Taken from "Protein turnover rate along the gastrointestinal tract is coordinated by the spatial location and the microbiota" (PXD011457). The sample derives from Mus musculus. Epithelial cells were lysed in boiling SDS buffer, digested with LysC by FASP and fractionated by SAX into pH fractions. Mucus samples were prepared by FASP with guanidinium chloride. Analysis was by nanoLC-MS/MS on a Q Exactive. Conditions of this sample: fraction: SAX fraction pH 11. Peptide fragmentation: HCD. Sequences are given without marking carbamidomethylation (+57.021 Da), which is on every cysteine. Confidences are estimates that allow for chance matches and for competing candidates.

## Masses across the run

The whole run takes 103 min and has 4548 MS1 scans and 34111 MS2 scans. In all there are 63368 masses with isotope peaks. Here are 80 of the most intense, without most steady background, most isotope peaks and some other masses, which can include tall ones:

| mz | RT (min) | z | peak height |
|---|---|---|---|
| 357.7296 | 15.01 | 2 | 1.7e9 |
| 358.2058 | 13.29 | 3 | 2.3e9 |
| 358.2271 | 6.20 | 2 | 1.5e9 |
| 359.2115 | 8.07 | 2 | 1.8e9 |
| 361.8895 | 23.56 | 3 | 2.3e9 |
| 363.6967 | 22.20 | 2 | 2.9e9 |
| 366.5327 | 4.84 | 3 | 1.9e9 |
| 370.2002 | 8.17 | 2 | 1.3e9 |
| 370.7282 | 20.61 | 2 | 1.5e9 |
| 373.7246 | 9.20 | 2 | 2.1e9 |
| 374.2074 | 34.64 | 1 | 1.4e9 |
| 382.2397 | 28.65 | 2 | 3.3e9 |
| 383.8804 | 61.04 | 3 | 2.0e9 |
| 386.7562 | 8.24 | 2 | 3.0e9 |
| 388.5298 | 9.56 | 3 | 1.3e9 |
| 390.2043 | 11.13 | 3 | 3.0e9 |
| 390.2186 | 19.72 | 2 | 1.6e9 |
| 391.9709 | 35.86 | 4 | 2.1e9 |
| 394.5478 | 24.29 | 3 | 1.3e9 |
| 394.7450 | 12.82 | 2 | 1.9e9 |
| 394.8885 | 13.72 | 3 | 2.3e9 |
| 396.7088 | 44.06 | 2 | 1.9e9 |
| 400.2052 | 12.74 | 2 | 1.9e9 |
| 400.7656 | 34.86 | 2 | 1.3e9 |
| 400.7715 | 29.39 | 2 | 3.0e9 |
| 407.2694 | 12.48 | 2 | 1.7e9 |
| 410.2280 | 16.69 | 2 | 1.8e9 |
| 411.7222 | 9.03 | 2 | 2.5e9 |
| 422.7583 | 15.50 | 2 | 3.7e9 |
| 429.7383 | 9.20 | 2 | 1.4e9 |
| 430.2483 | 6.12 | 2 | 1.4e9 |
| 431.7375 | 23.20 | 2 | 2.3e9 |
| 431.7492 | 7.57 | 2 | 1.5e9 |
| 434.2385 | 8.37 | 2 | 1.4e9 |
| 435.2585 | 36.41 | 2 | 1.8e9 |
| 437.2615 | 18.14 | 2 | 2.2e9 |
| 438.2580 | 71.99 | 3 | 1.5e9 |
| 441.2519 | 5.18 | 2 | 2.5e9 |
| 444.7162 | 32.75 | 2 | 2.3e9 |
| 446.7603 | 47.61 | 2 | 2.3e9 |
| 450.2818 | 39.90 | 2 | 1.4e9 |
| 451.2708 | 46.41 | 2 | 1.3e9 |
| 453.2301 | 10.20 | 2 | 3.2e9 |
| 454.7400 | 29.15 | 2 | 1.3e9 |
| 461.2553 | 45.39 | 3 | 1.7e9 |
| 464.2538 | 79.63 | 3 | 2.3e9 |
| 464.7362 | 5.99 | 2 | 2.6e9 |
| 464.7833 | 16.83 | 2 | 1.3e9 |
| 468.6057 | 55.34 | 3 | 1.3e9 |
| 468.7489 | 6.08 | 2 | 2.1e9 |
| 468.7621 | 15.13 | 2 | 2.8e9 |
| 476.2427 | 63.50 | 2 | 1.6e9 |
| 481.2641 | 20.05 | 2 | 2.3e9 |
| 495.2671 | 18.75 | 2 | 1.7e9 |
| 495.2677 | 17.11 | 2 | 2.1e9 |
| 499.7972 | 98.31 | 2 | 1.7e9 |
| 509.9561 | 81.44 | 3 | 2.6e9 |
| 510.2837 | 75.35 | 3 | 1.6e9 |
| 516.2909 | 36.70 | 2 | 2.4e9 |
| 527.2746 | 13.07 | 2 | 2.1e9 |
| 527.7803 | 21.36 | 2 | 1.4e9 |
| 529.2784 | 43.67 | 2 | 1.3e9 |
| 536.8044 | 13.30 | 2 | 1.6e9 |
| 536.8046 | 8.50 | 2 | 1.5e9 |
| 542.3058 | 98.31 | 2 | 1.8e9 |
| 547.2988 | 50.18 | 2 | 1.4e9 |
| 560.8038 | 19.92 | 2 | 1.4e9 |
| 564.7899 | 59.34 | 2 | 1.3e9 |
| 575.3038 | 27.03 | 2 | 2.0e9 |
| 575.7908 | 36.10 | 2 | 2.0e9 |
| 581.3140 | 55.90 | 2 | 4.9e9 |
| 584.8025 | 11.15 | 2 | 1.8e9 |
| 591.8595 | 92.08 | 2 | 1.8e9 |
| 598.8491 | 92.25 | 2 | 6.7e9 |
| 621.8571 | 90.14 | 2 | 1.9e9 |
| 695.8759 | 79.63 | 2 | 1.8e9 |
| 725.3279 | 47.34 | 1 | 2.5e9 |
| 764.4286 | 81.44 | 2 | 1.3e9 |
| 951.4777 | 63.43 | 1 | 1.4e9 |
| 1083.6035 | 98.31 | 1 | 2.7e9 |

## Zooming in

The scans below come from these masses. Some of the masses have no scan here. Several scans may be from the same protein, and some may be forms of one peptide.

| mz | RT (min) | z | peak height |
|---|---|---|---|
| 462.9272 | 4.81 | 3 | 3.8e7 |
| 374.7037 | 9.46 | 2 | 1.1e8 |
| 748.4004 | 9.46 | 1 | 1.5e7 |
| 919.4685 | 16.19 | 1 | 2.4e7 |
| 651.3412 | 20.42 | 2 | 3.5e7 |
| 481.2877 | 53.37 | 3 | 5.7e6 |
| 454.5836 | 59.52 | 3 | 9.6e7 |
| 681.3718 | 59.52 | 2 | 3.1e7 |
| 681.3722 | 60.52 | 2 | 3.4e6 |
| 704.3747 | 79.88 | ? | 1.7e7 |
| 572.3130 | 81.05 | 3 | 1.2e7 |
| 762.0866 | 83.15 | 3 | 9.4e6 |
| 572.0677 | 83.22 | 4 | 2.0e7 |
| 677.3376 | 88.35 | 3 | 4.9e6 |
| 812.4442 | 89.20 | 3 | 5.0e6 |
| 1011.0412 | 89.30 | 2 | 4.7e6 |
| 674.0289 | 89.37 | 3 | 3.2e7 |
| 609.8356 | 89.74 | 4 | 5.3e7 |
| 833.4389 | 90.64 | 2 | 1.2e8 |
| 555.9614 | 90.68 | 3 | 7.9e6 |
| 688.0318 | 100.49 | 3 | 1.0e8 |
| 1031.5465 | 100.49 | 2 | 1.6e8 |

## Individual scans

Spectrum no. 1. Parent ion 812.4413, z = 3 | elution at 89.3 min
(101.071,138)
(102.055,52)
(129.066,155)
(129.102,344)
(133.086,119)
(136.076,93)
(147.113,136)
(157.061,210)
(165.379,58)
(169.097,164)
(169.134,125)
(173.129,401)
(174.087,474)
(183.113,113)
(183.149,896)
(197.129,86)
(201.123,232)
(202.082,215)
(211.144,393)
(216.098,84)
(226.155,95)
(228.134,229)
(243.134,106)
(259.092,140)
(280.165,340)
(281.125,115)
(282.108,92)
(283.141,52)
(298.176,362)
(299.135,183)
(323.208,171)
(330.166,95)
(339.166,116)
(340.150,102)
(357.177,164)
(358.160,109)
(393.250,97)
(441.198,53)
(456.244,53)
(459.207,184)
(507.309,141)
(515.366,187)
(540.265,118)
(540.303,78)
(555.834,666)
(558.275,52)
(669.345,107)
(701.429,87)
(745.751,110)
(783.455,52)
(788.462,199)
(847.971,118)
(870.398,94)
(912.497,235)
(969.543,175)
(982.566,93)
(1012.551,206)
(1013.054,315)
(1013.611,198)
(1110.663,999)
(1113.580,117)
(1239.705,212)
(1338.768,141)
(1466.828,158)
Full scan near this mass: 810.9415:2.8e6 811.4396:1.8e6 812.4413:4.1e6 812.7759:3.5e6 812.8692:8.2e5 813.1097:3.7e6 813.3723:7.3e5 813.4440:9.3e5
Interpreted peaks: y1 = 147.113, y4 = 515.366, y6 = 701.429, y7 = 788.462, y9 = 1013.611, y9^2+ = 507.309, y10 = 1110.663, y10^2+ = 555.834, y11 = 1239.705, y12 = 1338.768, y13 = 1466.828, y14^2+ = 783.455, y15^2+ = 847.971, y16^2+ = 912.497, y18^2+ = 1012.551, b2 = 202.082, b3 = 299.135, y1-H2O = 129.102, b3-H2O = 281.125, b3-NH3 = 282.108, a2 = 174.087, int SPL-H2O = 280.165, int SPL = 298.176, int PPK = 323.208, int SIE = 330.166, int EVQ-H2O = 339.166, int EEV-H2O = 340.150, int EVQ = 357.177, int EEV = 358.160, int EVQV = 456.244, int SIEE = 459.207, int PLSIE = 540.303, int PLSIEE = 669.345, imm. Q = 101.071, imm. E = 102.055, y18^2+ iso1 = 1013.054
Call: NSPLSIEEVQVEPPKSGEVRIK
P(correct): 99%
Other contenders: n/a
Protein: Alcohol dehydrogenase 6A (class V) (Adh6a, E9Q5Z6)

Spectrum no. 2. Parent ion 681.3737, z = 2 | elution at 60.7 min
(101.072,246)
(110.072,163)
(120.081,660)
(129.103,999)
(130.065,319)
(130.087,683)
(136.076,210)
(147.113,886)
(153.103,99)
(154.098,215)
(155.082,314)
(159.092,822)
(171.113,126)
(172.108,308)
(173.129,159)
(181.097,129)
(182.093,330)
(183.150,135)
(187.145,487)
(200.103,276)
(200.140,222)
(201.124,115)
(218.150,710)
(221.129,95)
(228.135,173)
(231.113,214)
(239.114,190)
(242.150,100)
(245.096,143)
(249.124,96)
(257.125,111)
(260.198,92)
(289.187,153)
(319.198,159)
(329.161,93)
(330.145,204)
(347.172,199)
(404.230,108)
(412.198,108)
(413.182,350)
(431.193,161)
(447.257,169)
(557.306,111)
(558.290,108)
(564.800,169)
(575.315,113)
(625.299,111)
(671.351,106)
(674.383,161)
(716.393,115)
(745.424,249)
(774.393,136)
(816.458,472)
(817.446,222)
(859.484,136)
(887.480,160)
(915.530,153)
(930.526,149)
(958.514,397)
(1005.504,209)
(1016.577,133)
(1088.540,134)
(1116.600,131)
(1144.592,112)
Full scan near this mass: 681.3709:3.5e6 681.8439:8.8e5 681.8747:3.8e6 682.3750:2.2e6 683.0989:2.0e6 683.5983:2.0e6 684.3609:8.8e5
Interpreted peaks: y1 = 147.113, y2 = 218.150, y3 = 404.230, b7 = 774.393, b8 = 887.480, b9 = 958.514, b10 = 1144.592, y1-H2O = 129.103, y1-NH3 = 130.087, y2-H2O = 200.140, y2-NH3 = 201.124, a2 = 187.145, a8 = 859.484, a9 = 930.526, a10 = 1116.600, int AWA = 329.161, imm. W = 159.092
Call: TITCRAAIAWAK
P(correct): 45%
Other contenders: TLTCRAAIAWAK, probability 45%
Protein: Alcohol dehydrogenase 6A (class V) (Adh6a, E9Q5Z6)

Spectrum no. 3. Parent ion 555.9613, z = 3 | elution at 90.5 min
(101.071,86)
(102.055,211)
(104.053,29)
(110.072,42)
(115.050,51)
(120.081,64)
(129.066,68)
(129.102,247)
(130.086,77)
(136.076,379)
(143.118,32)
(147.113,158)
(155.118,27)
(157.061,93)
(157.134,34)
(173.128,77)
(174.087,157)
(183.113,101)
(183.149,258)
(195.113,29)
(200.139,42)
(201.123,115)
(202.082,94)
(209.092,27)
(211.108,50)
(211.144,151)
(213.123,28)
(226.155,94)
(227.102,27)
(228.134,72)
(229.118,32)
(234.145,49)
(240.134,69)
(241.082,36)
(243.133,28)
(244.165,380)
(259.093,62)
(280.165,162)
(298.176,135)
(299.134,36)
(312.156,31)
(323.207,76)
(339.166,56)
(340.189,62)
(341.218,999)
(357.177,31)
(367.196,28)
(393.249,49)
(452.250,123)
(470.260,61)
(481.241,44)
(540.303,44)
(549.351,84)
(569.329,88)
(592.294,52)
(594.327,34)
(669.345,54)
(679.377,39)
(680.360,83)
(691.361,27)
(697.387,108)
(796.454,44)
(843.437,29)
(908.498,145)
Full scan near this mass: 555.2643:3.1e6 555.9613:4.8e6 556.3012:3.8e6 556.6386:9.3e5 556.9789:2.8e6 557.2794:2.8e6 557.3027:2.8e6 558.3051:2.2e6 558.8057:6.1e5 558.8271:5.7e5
Relative to scan 1, the neutral mass is about 769.44 Da lighter. Recurring here: scan 1's b2, b3 and y1. Moved by the same mass: that scan's y9 to 244.165 (y2 here), y10 to 341.218 (y3 here), y11 to 470.260 (y4 here), y12 to 569.329 (y5 here), y13 to 697.387 (y6 here).
Interpreted peaks: y1 = 147.113, y2 = 244.165, y3 = 341.218, y4 = 470.260, y5 = 569.329, y6 = 697.387, y7 = 796.454, b2 = 202.082, b3 = 299.134, y1-H2O = 129.102, y1-NH3 = 130.086, y2-H2O = 226.155, y3-H2O = 323.207, y4-H2O = 452.250, y6-H2O = 679.377, y6-NH3 = 680.360, y6-H2O^2+ = 340.189, b5-H2O = 481.241, b6-H2O = 594.327, a2 = 174.087, int LS-CO = 173.128, int LS-H2O = 183.113, int PL-CO = 183.149, int PP = 195.113, int VQ-CO = 200.139, int LS = 201.123, int EP-H2O = 209.092, int EV-H2O = 211.108, int PL = 211.144, int EP = 227.102, int VQ = 228.134, int EV = 229.118, int EE-H2O = 241.082, int IE = 243.133, int EE = 259.093, int SPL-H2O = 280.165, int SPL = 298.176, int EVQ-H2O = 339.166, int EVQ = 357.177, int PLSIE = 540.303, int PLSIEE = 669.345, imm. Q = 101.071, imm. E = 102.055
Call: NSPLSIEEVQVEPPK
P(correct): 99%
Other contenders: n/a
Protein: Alcohol dehydrogenase 6A (class V) (Adh6a, E9Q5Z6)

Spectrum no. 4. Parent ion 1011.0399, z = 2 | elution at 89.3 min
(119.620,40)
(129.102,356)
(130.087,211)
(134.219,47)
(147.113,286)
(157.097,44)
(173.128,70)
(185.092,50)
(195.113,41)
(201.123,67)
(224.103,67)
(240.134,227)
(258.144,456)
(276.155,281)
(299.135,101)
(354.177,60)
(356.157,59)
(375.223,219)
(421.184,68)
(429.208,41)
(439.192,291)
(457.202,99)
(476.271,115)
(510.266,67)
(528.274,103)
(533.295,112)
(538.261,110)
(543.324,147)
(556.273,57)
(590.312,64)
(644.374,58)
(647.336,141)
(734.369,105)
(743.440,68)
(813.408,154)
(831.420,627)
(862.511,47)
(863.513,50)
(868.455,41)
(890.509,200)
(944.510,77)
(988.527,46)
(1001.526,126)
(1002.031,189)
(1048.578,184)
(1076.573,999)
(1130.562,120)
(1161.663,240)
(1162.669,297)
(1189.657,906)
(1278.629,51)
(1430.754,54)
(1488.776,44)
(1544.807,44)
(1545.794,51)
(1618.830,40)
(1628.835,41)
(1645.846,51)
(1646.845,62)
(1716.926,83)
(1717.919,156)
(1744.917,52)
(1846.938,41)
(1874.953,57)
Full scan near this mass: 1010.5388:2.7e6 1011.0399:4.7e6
Interpreted peaks: y1 = 147.113, y2 = 276.155, y3 = 375.223, y4 = 476.271, y5 = 533.295, y6 = 590.312, y7 = 647.336, y8 = 734.369, y9 = 831.420, y10 = 944.510, y12 = 1130.562, b5 = 543.324, b6 = 644.374, b7 = 743.440, b8 = 890.509, b10 = 1076.573, b11 = 1189.657, b14 = 1430.754, b16 = 1544.807, b17 = 1645.846, b18 = 1744.917, y1-H2O = 129.102, y1-NH3 = 130.087, y2-H2O = 258.144, y9-H2O = 813.408, y11-H2O^2+ = 528.274, b17-NH3 = 1628.835, a8 = 862.511, a10 = 1048.578, a11 = 1161.663, a18 = 1716.926, parent-H2O^2+ = 1001.526, parent-NH3^2+ = 1002.031, int PS-CO = 157.097, int VT-CO = 173.128, int PS = 185.092, int VT = 201.123, int PSGG = 299.135, int PSGGG = 356.157, int PSGGGT = 457.202, a8 iso1 = 863.513, a11 iso1 = 1162.669, b17 iso1 = 1646.845, a18 iso1 = 1717.919
Call: VSVTRTVFGELPSGGGTVEK with an M+1 precursor
P(correct): 99%
Other contenders: n/a
Protein: Galactose mutarotase (Galm, Q8K157)

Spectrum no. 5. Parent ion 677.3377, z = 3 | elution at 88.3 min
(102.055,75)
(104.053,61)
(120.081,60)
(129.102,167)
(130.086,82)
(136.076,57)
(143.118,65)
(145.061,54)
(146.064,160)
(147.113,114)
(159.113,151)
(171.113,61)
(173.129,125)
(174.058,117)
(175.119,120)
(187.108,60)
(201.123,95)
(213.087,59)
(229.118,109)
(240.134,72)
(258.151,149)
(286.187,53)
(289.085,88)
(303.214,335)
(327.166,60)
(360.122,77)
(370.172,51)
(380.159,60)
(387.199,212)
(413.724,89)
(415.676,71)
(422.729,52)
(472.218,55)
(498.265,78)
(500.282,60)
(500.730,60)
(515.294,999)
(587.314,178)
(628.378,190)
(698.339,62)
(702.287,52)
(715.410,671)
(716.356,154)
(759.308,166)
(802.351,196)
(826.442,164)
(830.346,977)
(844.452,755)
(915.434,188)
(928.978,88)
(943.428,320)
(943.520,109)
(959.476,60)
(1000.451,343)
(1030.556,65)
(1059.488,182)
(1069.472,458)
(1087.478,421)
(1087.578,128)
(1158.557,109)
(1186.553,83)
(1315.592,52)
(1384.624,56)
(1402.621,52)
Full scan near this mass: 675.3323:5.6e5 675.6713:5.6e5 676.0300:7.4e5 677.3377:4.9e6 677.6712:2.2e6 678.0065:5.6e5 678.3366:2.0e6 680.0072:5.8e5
Interpreted peaks: y1 = 147.113, y2 = 303.214, y4 = 515.294, y4^2+ = 258.151, y5 = 628.378, y6 = 715.410, y7 = 844.452, y7^2+ = 422.729, y8 = 943.520, y9 = 1030.556, y10 = 1087.578, b6 = 702.287, b7 = 759.308, b7^2+ = 380.159, b8 = 830.346, b8^2+ = 415.676, b9 = 943.428, b9^2+ = 472.218, b10 = 1000.451, b10^2+ = 500.730, b11 = 1087.478, b12 = 1186.553, b13 = 1315.592, b14 = 1402.621, y1-H2O = 129.102, y1-NH3 = 130.086, y2-NH3 = 286.187, y4-NH3 = 498.265, y7-H2O = 826.442, y7-H2O^2+ = 413.724, b11-H2O = 1069.472, b14-H2O = 1384.624, a8 = 802.351, a9 = 915.434, a11 = 1059.488, a12 = 1158.557, int LG-CO = 143.118, int GS = 145.061, int LG = 171.113, int SL-CO = 173.129, int SL = 201.123, int VE = 229.118, imm. E = 102.055, imm. M = 104.053
Call: [+43.0058]-MDAARNGALGSVESLPDRK
P(correct): 75%
Other contenders: another sequence or form, probability 25%
Protein: Selenocysteine lyase (Scly, Q9JLI6), if the peptide is right

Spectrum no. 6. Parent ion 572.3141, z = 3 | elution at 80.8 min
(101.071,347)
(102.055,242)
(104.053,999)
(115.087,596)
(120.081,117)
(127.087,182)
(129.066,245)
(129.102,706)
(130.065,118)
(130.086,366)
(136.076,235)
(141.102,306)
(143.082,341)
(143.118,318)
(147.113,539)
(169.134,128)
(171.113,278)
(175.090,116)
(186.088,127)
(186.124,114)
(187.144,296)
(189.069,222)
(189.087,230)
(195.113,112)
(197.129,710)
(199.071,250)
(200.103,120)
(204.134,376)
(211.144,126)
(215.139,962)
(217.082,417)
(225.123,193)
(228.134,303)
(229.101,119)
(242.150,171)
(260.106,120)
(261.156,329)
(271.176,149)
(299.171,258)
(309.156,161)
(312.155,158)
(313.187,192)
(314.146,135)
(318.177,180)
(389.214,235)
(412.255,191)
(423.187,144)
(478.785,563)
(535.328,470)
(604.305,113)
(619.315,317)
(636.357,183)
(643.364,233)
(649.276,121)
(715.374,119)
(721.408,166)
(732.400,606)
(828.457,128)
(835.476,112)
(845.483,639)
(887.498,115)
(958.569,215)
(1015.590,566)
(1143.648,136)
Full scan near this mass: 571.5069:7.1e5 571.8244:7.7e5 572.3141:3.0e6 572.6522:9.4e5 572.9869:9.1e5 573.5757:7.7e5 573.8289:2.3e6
Interpreted peaks: y1 = 147.113, y2 = 261.156, y5 = 619.315, y6 = 732.400, y7 = 845.483, y8 = 958.569, y9 = 1015.590, y10 = 1143.648, y12^2+ = 636.357, y14^2+ = 721.408, b2 = 143.082, y1-H2O = 129.102, y1-NH3 = 130.086, y6-NH3 = 715.374, y7-NH3 = 828.457, a2 = 115.087, int GLG = 228.134, int LGA = 242.150, int AMG = 260.106, int QGL = 299.171, int GAQG = 314.146, int QGLI = 412.255, imm. Q = 101.071, imm. M = 104.053
Call: AAMGLGAQGLILSRDNK
P(correct): 99%
Other contenders: n/a
Protein: 2-hydroxyacyl-CoA lyase 2 (Ilvbl, Q8BU33)

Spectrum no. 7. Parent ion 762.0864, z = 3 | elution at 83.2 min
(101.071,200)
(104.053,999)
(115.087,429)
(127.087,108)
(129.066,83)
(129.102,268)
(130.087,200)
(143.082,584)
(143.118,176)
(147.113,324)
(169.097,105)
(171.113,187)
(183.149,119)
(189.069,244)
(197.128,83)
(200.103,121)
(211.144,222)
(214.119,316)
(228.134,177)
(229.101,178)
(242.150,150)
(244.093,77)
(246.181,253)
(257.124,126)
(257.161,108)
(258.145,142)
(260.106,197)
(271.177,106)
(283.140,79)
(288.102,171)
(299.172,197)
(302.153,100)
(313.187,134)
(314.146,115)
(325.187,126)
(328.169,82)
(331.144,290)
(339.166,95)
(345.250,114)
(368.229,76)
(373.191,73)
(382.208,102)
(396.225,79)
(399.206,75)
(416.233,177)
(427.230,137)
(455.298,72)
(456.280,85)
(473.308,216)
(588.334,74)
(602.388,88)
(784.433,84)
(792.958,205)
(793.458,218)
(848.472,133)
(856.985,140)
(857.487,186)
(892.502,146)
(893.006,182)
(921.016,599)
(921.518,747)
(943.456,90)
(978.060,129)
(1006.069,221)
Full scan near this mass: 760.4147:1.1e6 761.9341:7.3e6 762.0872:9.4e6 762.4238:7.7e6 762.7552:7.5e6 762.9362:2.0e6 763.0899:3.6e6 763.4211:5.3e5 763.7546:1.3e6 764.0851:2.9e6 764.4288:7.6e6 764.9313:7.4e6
Against scan 6, the neutral mass is about 569.32 Da heavier. Shared peaks include that scan's b2 and y1. Moved by the same mass, divided by the ion's charge: that scan's y12^2+ to 921.016 (y17^2+ here), y14^2+ to 1006.069 (y19^2+ here).
Interpreted peaks: y1 = 147.113, y2 = 246.181, y3 = 345.250, y4 = 473.308, y5 = 588.334, y14^2+ = 792.958, y15^2+ = 856.985, y16^2+ = 892.502, y17^2+ = 921.016, y19^2+ = 1006.069, b2 = 143.082, b4 = 331.144, y1-H2O = 129.102, y1-NH3 = 130.087, y4-H2O = 455.298, y4-NH3 = 456.280, y15-NH3^2+ = 848.472, a2 = 115.087, int GA = 129.066, int GL-CO = 143.118, int GL = 171.113, int MG = 189.069, int AQ = 200.103, int QV = 228.134, int LGA = 242.150, int DQ = 244.093, int GAQ = 257.124, int AMG = 260.106, int QGL = 299.172, int MGL = 302.153, int GAQG = 314.146, int AMGL = 373.191, imm. Q = 101.071, imm. M = 104.053, y14^2+ iso1 = 793.458, y15^2+ iso1 = 857.487, y16^2+ iso1 = 893.006, y17^2+ iso1 = 921.518
Call: AAMGLGAQGLILSRDNKDQVVK
P(correct): 99%
Other contenders: n/a
Protein: 2-hydroxyacyl-CoA lyase 2 (Ilvbl, Q8BU33)

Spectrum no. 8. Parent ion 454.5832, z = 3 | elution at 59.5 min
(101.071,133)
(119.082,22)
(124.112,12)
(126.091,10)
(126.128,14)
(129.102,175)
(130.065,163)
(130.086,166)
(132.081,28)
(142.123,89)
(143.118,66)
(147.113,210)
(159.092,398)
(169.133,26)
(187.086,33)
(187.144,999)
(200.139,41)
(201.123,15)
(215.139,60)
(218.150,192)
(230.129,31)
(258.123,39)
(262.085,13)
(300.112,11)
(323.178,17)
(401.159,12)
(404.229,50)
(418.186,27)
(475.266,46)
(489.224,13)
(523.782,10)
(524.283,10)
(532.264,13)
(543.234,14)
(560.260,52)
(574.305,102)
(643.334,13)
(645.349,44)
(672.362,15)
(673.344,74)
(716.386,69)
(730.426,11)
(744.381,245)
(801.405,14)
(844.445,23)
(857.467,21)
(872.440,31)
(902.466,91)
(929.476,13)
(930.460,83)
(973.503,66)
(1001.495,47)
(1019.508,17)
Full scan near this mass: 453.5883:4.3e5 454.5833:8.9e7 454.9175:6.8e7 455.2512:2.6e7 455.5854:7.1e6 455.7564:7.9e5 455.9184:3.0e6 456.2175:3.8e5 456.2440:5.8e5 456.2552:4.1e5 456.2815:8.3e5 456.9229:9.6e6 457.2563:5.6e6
Interpreted peaks: y1 = 147.113, y2 = 218.150, y3 = 404.229, y4 = 475.266, y7 = 730.426, y9^2+ = 523.782, y10^2+ = 574.305, b2 = 215.139, y1-H2O = 129.102, y1-NH3 = 130.086, y2-H2O = 200.139, y2-NH3 = 201.123, a2 = 187.144, int AW-CO = 230.129, int AW = 258.123, int TC = 262.085, int TCR = 418.186, int TCRA = 489.224, imm. W = 159.092, y9^2+ iso1 = 524.283
Call: TITCRAAIAWAK
P(correct): 50%
Other contenders: TLTCRAAIAWAK, probability 50%
Protein: Alcohol dehydrogenase 6A (class V) (Adh6a, E9Q5Z6)

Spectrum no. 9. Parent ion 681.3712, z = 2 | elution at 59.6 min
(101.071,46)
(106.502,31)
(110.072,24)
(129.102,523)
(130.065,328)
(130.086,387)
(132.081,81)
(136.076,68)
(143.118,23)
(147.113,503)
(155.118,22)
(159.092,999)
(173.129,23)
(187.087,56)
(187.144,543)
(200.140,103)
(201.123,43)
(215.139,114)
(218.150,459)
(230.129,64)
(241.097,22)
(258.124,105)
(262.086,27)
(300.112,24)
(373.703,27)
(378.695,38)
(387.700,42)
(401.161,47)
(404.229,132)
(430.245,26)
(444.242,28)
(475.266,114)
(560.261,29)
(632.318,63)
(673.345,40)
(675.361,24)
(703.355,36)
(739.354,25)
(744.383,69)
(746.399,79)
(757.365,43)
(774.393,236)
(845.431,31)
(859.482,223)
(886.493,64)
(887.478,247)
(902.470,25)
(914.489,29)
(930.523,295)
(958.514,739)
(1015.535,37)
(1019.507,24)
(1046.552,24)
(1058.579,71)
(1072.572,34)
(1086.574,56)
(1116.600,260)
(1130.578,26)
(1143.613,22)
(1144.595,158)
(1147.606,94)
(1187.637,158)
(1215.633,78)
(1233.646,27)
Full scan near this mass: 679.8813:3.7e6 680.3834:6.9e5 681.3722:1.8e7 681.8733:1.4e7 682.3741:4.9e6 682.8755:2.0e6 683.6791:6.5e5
Interpreted peaks: y1 = 147.113, y2 = 218.150, y3 = 404.229, y4 = 475.266, y9 = 1046.552, y10 = 1147.606, b2 = 215.139, b5 = 632.318, b6 = 703.355, b7 = 774.393, b7^2+ = 387.700, b8 = 887.478, b8^2+ = 444.242, b9 = 958.514, b10 = 1144.595, b11 = 1215.633, y1-H2O = 129.102, y1-NH3 = 130.086, y2-H2O = 200.140, y2-NH3 = 201.123, y10-NH3 = 1130.578, b7-NH3 = 757.365, b7-H2O^2+ = 378.695, a2 = 187.144, a6 = 675.361, a7 = 746.399, a8 = 859.482, a9 = 930.523, a10 = 1116.600, a11 = 1187.637, int AW-CO = 230.129, int AW = 258.124, int TC = 262.086, imm. W = 159.092
Call: TITCRAAIAWAK
P(correct): 50%
Other contenders: TLTCRAAIAWAK, probability 50%
Protein: Alcohol dehydrogenase 6A (class V) (Adh6a, E9Q5Z6)

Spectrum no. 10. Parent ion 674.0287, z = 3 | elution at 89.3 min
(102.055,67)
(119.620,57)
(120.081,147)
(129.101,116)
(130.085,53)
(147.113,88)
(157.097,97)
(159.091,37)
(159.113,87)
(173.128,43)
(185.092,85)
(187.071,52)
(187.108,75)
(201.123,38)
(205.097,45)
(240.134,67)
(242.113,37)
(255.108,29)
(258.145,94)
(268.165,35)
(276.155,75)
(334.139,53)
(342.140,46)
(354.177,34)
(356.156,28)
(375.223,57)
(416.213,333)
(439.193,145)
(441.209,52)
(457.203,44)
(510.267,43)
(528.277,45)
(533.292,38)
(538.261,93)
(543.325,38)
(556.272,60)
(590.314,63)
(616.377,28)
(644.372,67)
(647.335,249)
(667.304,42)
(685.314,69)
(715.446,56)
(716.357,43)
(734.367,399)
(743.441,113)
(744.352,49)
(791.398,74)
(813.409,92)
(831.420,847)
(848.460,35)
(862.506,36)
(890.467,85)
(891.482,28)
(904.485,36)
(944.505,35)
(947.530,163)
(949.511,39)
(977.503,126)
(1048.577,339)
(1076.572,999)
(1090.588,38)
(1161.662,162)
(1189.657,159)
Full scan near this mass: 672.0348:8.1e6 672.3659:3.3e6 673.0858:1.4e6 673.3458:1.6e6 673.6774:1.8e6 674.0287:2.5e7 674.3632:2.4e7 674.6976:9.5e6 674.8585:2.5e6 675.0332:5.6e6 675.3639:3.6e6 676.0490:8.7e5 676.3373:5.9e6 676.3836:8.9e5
Interpreted peaks: y1 = 147.113, y2 = 276.155, y3 = 375.223, y5 = 533.292, y6 = 590.314, y7 = 647.335, y8 = 734.367, y9 = 831.420, y9^2+ = 416.213, y10 = 944.505, b2 = 187.108, b5 = 543.325, b6 = 644.372, b7 = 743.441, b9 = 947.530, b10 = 1076.572, b11 = 1189.657, y1-H2O = 129.101, y1-NH3 = 130.085, y2-H2O = 258.145, y8-H2O = 716.357, y9-H2O = 813.409, y11-H2O^2+ = 528.277, b3-H2O = 268.165, a2 = 159.113, a6 = 616.377, a7 = 715.446, a10 = 1048.577, a11 = 1161.662, int PS-CO = 157.097, int VT-CO = 173.128, int PS = 185.092, int GE = 187.071, int VT = 201.123, int FG = 205.097, int PSG = 242.113, int FGE = 334.139, int PSGGG = 356.156, int PSGGGT = 457.203, imm. E = 102.055, imm. F = 120.081
Call: VSVTRTVFGELPSGGGTVEK
P(correct): 99%
Other contenders: n/a
Protein: Galactose mutarotase (Galm, Q8K157)

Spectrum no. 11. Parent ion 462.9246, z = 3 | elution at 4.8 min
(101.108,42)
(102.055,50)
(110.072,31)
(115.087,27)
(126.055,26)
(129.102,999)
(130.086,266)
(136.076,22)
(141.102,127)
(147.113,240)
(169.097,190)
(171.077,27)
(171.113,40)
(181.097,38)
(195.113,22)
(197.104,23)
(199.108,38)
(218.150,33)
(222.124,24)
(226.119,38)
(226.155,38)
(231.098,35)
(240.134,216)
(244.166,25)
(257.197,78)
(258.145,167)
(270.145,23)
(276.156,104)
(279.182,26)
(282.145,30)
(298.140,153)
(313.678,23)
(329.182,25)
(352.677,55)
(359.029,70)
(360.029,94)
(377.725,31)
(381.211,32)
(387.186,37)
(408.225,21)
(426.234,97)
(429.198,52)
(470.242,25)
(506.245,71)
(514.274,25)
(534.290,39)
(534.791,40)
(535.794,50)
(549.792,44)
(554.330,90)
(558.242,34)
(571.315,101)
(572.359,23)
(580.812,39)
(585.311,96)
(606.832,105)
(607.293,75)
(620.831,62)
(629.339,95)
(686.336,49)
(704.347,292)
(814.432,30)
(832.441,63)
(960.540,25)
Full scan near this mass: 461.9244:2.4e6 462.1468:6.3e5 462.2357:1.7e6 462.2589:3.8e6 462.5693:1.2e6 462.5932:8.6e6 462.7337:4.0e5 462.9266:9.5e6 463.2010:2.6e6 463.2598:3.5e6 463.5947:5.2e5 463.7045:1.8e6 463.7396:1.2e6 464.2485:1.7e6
Interpreted peaks: y1 = 147.113, y2 = 276.156, y4 = 506.245, y5 = 607.293, y6 = 704.347, y6^2+ = 352.677, y7 = 832.441, y8 = 960.540, y10^2+ = 580.812, y11^2+ = 629.339, b2 = 226.155, b4 = 426.234, b5 = 554.330, y1-H2O = 129.102, y1-NH3 = 130.086, y2-H2O = 258.145, y3-H2O = 387.186, y6-H2O = 686.336, y7-H2O = 814.432, y11-NH3^2+ = 620.831, b3-H2O = 279.182, b4-H2O = 408.225, a1 = 101.108, int PAE = 298.140, int AEK = 329.182, int PTTE = 429.198, int PTTEE = 558.242, imm. E = 102.055
Call: KPAEKKPTTEEK with an M+1 precursor
P(correct): 90%
Other contenders: n/a
Protein: Large ribosomal subunit protein uL4 (Rpl4, Q9D8E6)

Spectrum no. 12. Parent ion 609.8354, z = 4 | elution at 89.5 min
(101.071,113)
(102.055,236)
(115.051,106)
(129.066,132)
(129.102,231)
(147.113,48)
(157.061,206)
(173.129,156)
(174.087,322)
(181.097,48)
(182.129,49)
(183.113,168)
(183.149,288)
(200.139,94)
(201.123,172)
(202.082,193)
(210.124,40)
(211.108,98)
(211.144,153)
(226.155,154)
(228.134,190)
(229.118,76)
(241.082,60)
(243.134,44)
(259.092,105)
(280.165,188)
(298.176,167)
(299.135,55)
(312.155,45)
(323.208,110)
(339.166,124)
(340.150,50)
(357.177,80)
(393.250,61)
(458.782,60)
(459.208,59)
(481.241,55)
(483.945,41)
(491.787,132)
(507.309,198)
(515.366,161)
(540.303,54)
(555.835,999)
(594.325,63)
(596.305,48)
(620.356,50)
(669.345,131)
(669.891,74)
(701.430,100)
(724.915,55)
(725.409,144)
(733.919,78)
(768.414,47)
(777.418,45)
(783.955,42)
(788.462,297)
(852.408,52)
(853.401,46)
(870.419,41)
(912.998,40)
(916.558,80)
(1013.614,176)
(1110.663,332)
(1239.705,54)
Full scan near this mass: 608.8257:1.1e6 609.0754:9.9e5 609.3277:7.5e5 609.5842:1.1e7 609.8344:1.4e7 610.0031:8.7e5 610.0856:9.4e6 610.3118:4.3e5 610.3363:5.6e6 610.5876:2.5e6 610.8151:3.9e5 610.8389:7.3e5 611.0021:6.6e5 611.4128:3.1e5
Interpreted peaks: y1 = 147.113, y4 = 515.366, y6 = 701.430, y7 = 788.462, y8 = 916.558, y8^2+ = 458.782, y9 = 1013.614, y9^2+ = 507.309, y10 = 1110.663, y10^2+ = 555.835, y11 = 1239.705, y11^2+ = 620.356, y12^2+ = 669.891, y13^2+ = 733.919, b2 = 202.082, b3 = 299.135, b8 = 870.419, y1-H2O = 129.102, y3-NH3^2+ = 200.139, y13-H2O^2+ = 724.915, y13-NH3^2+ = 725.409, b5-H2O = 481.241, b6-H2O = 594.325, b8-H2O = 852.408, b8-NH3 = 853.401, a2 = 174.087, int LS-CO = 173.129, int LS-H2O = 183.113, int PL-CO = 183.149, int LS = 201.123, int EV-H2O = 211.108, int PL = 211.144, int PK = 226.155, int VQ = 228.134, int EV = 229.118, int EE-H2O = 241.082, int IE = 243.134, int EE = 259.092, int SPL-H2O = 280.165, int SPL = 298.176, int PPK = 323.208, int EVQ-H2O = 339.166, int EVQ = 357.177, int SIEE = 459.208, int PLSIE = 540.303, int PPKSGE = 596.305, int PLSIEE = 669.345, imm. Q = 101.071, imm. E = 102.055
Call: NSPLSIEEVQVEPPKSGEVRIK with an M+1 precursor
P(correct): 99%
Other contenders: n/a
Protein: Alcohol dehydrogenase 6A (class V) (Adh6a, E9Q5Z6)

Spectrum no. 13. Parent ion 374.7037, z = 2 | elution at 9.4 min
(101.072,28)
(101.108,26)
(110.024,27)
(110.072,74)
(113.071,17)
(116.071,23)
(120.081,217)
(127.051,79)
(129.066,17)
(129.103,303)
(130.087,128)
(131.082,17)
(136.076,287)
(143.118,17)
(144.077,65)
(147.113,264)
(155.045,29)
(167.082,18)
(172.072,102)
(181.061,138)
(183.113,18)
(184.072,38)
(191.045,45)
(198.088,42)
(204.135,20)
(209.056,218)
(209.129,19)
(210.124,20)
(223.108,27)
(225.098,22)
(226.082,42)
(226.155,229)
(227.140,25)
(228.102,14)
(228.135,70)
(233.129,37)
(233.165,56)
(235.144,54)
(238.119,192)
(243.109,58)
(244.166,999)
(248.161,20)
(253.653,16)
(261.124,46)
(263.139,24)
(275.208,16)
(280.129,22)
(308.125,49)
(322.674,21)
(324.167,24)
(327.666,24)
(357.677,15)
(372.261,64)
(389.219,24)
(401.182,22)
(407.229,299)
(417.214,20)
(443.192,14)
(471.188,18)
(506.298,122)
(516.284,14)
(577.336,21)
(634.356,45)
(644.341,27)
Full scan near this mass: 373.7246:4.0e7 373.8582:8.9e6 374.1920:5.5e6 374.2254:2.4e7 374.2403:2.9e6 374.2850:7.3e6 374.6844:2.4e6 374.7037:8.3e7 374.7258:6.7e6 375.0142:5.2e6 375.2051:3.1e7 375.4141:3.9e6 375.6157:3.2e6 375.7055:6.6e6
Interpreted peaks: y1 = 147.113, y2 = 244.166, y3 = 407.229, y4 = 506.298, y4^2+ = 253.653, y5 = 577.336, y6 = 634.356, b2 = 172.072, b3 = 243.109, y1-H2O = 129.103, y1-NH3 = 130.087, y2-H2O = 226.155, y2-NH3 = 227.140, y3-H2O = 389.219, b2-NH3 = 155.045, b3-H2O = 225.098, b3-NH3 = 226.082, b4-H2O = 324.167, a2 = 144.077, int GA-CO = 101.072, int GA = 129.066, int GAV = 228.135, int YP-CO = 233.129, int VY-CO = 235.144, int YP = 261.124, int VY = 263.139, imm. K = 101.108, imm. Y = 136.076
Call: NGAVYPK
P(correct): 99%
Other contenders: n/a
Protein: Galactose mutarotase (Galm, Q8K157)

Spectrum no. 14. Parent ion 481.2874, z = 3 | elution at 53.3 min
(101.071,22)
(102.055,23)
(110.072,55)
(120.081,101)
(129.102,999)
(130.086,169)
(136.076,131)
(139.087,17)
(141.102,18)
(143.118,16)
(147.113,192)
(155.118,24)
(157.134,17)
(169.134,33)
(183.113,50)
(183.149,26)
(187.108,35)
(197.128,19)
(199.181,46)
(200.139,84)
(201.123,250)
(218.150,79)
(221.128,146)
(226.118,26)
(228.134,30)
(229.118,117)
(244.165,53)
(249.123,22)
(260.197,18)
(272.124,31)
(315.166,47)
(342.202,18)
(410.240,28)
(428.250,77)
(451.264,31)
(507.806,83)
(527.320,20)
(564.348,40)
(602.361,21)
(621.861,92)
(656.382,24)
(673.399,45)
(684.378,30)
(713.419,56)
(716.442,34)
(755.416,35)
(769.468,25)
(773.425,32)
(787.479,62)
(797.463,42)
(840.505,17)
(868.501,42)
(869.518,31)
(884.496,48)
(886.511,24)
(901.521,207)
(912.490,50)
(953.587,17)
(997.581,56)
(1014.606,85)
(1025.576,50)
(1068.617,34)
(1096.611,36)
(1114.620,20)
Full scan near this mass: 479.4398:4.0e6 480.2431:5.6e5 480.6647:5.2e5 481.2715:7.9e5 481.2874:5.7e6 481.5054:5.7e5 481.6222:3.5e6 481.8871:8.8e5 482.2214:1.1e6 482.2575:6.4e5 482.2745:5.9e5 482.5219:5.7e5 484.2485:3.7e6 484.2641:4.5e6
Interpreted peaks: y1 = 147.113, y2 = 218.150, y7 = 716.442, y8 = 787.479, y9 = 901.521, y9^2+ = 451.264, y10 = 1014.606, y10^2+ = 507.806, y11^2+ = 564.348, y12^2+ = 621.861, b2 = 200.139, b3 = 315.166, b4 = 428.250, y1-H2O = 129.102, y1-NH3 = 130.086, y2-NH3 = 201.123, y8-H2O = 769.468, y9-NH3 = 884.496, y10-NH3 = 997.581, b2-NH3 = 183.113, b4-H2O = 410.240, int IN = 228.134, int DI = 229.118, int DII = 342.202
Call: AKDIINAARASLAK
P(correct): 99%
Other contenders: n/a
Protein: Selenocysteine lyase (Scly, Q9JLI6)

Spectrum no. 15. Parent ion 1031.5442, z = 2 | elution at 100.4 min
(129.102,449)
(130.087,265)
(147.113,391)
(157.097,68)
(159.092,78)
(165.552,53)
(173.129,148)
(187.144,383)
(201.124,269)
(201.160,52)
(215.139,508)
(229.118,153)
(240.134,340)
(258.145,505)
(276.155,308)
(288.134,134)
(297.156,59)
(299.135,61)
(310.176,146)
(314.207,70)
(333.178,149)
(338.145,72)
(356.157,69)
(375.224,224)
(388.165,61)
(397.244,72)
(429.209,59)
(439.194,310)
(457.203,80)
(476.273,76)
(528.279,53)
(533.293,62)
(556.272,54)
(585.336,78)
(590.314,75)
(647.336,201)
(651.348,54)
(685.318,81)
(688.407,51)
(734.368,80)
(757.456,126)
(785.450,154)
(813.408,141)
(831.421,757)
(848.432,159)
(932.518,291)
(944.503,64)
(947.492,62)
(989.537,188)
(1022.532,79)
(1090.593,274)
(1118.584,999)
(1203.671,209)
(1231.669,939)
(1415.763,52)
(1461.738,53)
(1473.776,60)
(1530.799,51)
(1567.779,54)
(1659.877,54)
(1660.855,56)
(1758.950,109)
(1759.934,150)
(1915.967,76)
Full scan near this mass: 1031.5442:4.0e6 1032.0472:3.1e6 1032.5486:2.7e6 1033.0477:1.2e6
Relative to scan 10, this peptide measures about 42.01 Da heavier. Recurring here: that scan's y2, y3, y5, y6, y7, y8, y9 and y10. Moved by the same mass: that scan's b2 to 229.118, b5 to 585.336, b7 to 785.450, b9 to 989.537, b10 to 1118.584.
Interpreted peaks: y1 = 147.113, y2 = 276.155, y3 = 375.224, y4 = 476.273, y5 = 533.293, y6 = 590.314, y7 = 647.336, y8 = 734.368, y9 = 831.421, y10 = 944.503, b2 = 229.118, b5 = 585.336, b7 = 785.450, b8 = 932.518, b9 = 989.537, b10 = 1118.584, b11 = 1231.669, b13 = 1415.763, b19 = 1915.967, y1-H2O = 129.102, y1-NH3 = 130.087, y2-H2O = 258.145, y9-H2O = 813.408, b3-H2O = 310.176, a2 = 201.124, a7 = 757.456, a10 = 1090.593, a11 = 1203.671, parent-H2O^2+ = 1022.532, int PSGG = 299.135, int PSGGG = 356.157, int PSGGGT = 457.203
Call: [+42.0106]-VSVTRTVFGELPSGGGTVEK
P(correct): 99%
Other contenders: n/a
Protein: Galactose mutarotase (Galm, Q8K157)

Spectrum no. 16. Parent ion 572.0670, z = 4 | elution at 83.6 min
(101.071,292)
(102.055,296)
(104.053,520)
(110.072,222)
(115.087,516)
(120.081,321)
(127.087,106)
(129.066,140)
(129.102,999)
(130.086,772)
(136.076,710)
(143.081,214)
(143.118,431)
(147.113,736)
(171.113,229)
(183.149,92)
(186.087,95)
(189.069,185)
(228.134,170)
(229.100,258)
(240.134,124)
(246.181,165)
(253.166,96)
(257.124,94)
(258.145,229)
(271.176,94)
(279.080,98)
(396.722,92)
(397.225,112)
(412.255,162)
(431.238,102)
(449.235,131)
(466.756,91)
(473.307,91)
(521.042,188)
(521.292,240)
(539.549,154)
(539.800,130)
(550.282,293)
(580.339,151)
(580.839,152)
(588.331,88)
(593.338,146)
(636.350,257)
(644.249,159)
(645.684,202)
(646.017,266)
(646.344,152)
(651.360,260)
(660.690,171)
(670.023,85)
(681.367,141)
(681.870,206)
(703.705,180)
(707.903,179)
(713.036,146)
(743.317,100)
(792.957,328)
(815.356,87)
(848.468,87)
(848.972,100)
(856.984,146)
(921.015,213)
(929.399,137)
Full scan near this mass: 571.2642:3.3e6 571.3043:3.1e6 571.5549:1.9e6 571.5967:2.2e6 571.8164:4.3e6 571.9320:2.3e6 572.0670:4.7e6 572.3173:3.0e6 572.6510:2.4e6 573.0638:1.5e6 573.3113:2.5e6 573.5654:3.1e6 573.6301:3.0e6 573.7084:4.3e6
Interpreted peaks: y1 = 147.113, y2 = 246.181, y4 = 473.307, y5 = 588.331, y11^2+ = 651.360, y12^2+ = 707.903, y14^2+ = 792.957, y15^2+ = 856.984, y17^2+ = 921.015, b2 = 143.081, y1-H2O = 129.102, y1-NH3 = 130.086, y15-NH3^2+ = 848.468, a2 = 115.087, int GLG = 228.134, int GAQ = 257.124, int QGLI = 412.255, imm. Q = 101.071, imm. M = 104.053, y15-NH3^2+ iso1 = 848.972
Call: AAMGLGAQGLILSRDNKDQVVK with an M+1 precursor
P(correct): 90%
Other contenders: n/a
Protein: 2-hydroxyacyl-CoA lyase 2 (Ilvbl, Q8BU33)

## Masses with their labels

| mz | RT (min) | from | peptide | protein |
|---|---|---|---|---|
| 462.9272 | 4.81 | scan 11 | KPAEKKPTTEEK with an M+1 precursor | Rpl4 |
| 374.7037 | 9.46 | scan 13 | NGAVYPK | Galm |
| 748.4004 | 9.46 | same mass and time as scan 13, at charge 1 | NGAVYPK | Galm |
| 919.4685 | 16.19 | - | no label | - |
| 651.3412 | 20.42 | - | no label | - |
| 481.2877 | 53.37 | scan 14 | AKDIINAARASLAK | Scly |
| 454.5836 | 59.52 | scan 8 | TITCRAAIAWAK (I or L uncertain) | Adh6a |
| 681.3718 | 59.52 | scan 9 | TITCRAAIAWAK (I or L uncertain) | Adh6a |
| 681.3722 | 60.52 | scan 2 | TITCRAAIAWAK (I or L uncertain) | Adh6a |
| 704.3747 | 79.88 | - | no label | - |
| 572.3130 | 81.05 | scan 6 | AAMGLGAQGLILSRDNK | Ilvbl |
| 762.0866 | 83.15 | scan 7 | AAMGLGAQGLILSRDNKDQVVK | Ilvbl |
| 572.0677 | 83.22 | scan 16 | AAMGLGAQGLILSRDNKDQVVK with an M+1 precursor | Ilvbl |
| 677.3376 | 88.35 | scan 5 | [+43.0058]-MDAARNGALGSVESLPDRK (uncertain) | Scly, if the peptide is right |
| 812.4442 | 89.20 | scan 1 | NSPLSIEEVQVEPPKSGEVRIK | Adh6a |
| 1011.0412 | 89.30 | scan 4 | VSVTRTVFGELPSGGGTVEK with an M+1 precursor | Galm |
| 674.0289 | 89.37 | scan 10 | VSVTRTVFGELPSGGGTVEK | Galm |
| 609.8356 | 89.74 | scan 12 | NSPLSIEEVQVEPPKSGEVRIK with an M+1 precursor | Adh6a |
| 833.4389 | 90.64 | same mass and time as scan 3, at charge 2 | NSPLSIEEVQVEPPK | Adh6a |
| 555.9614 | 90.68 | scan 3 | NSPLSIEEVQVEPPK | Adh6a |
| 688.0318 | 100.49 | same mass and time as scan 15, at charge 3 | [+42.0106]-VSVTRTVFGELPSGGGTVEK | Galm |
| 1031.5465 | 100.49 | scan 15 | [+42.0106]-VSVTRTVFGELPSGGGTVEK | Galm |

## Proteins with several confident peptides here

- Scans 1, 2, 3, 8, 9 and 12: 3 peptides of Alcohol dehydrogenase 6A (class V) (Adh6a, E9Q5Z6). These scans cover residues 7-40 of its 375 residues.
- Scans 4, 10, 13 and 15: 2 peptides of Galactose mutarotase (Galm, Q8K157). These scans cover residues 2-21 and 294-300 of its 342 residues.
- Scans 6, 7 and 16: 2 peptides of 2-hydroxyacyl-CoA lyase 2 (Ilvbl, Q8BU33). These scans cover residues 578-599 of its 632 residues.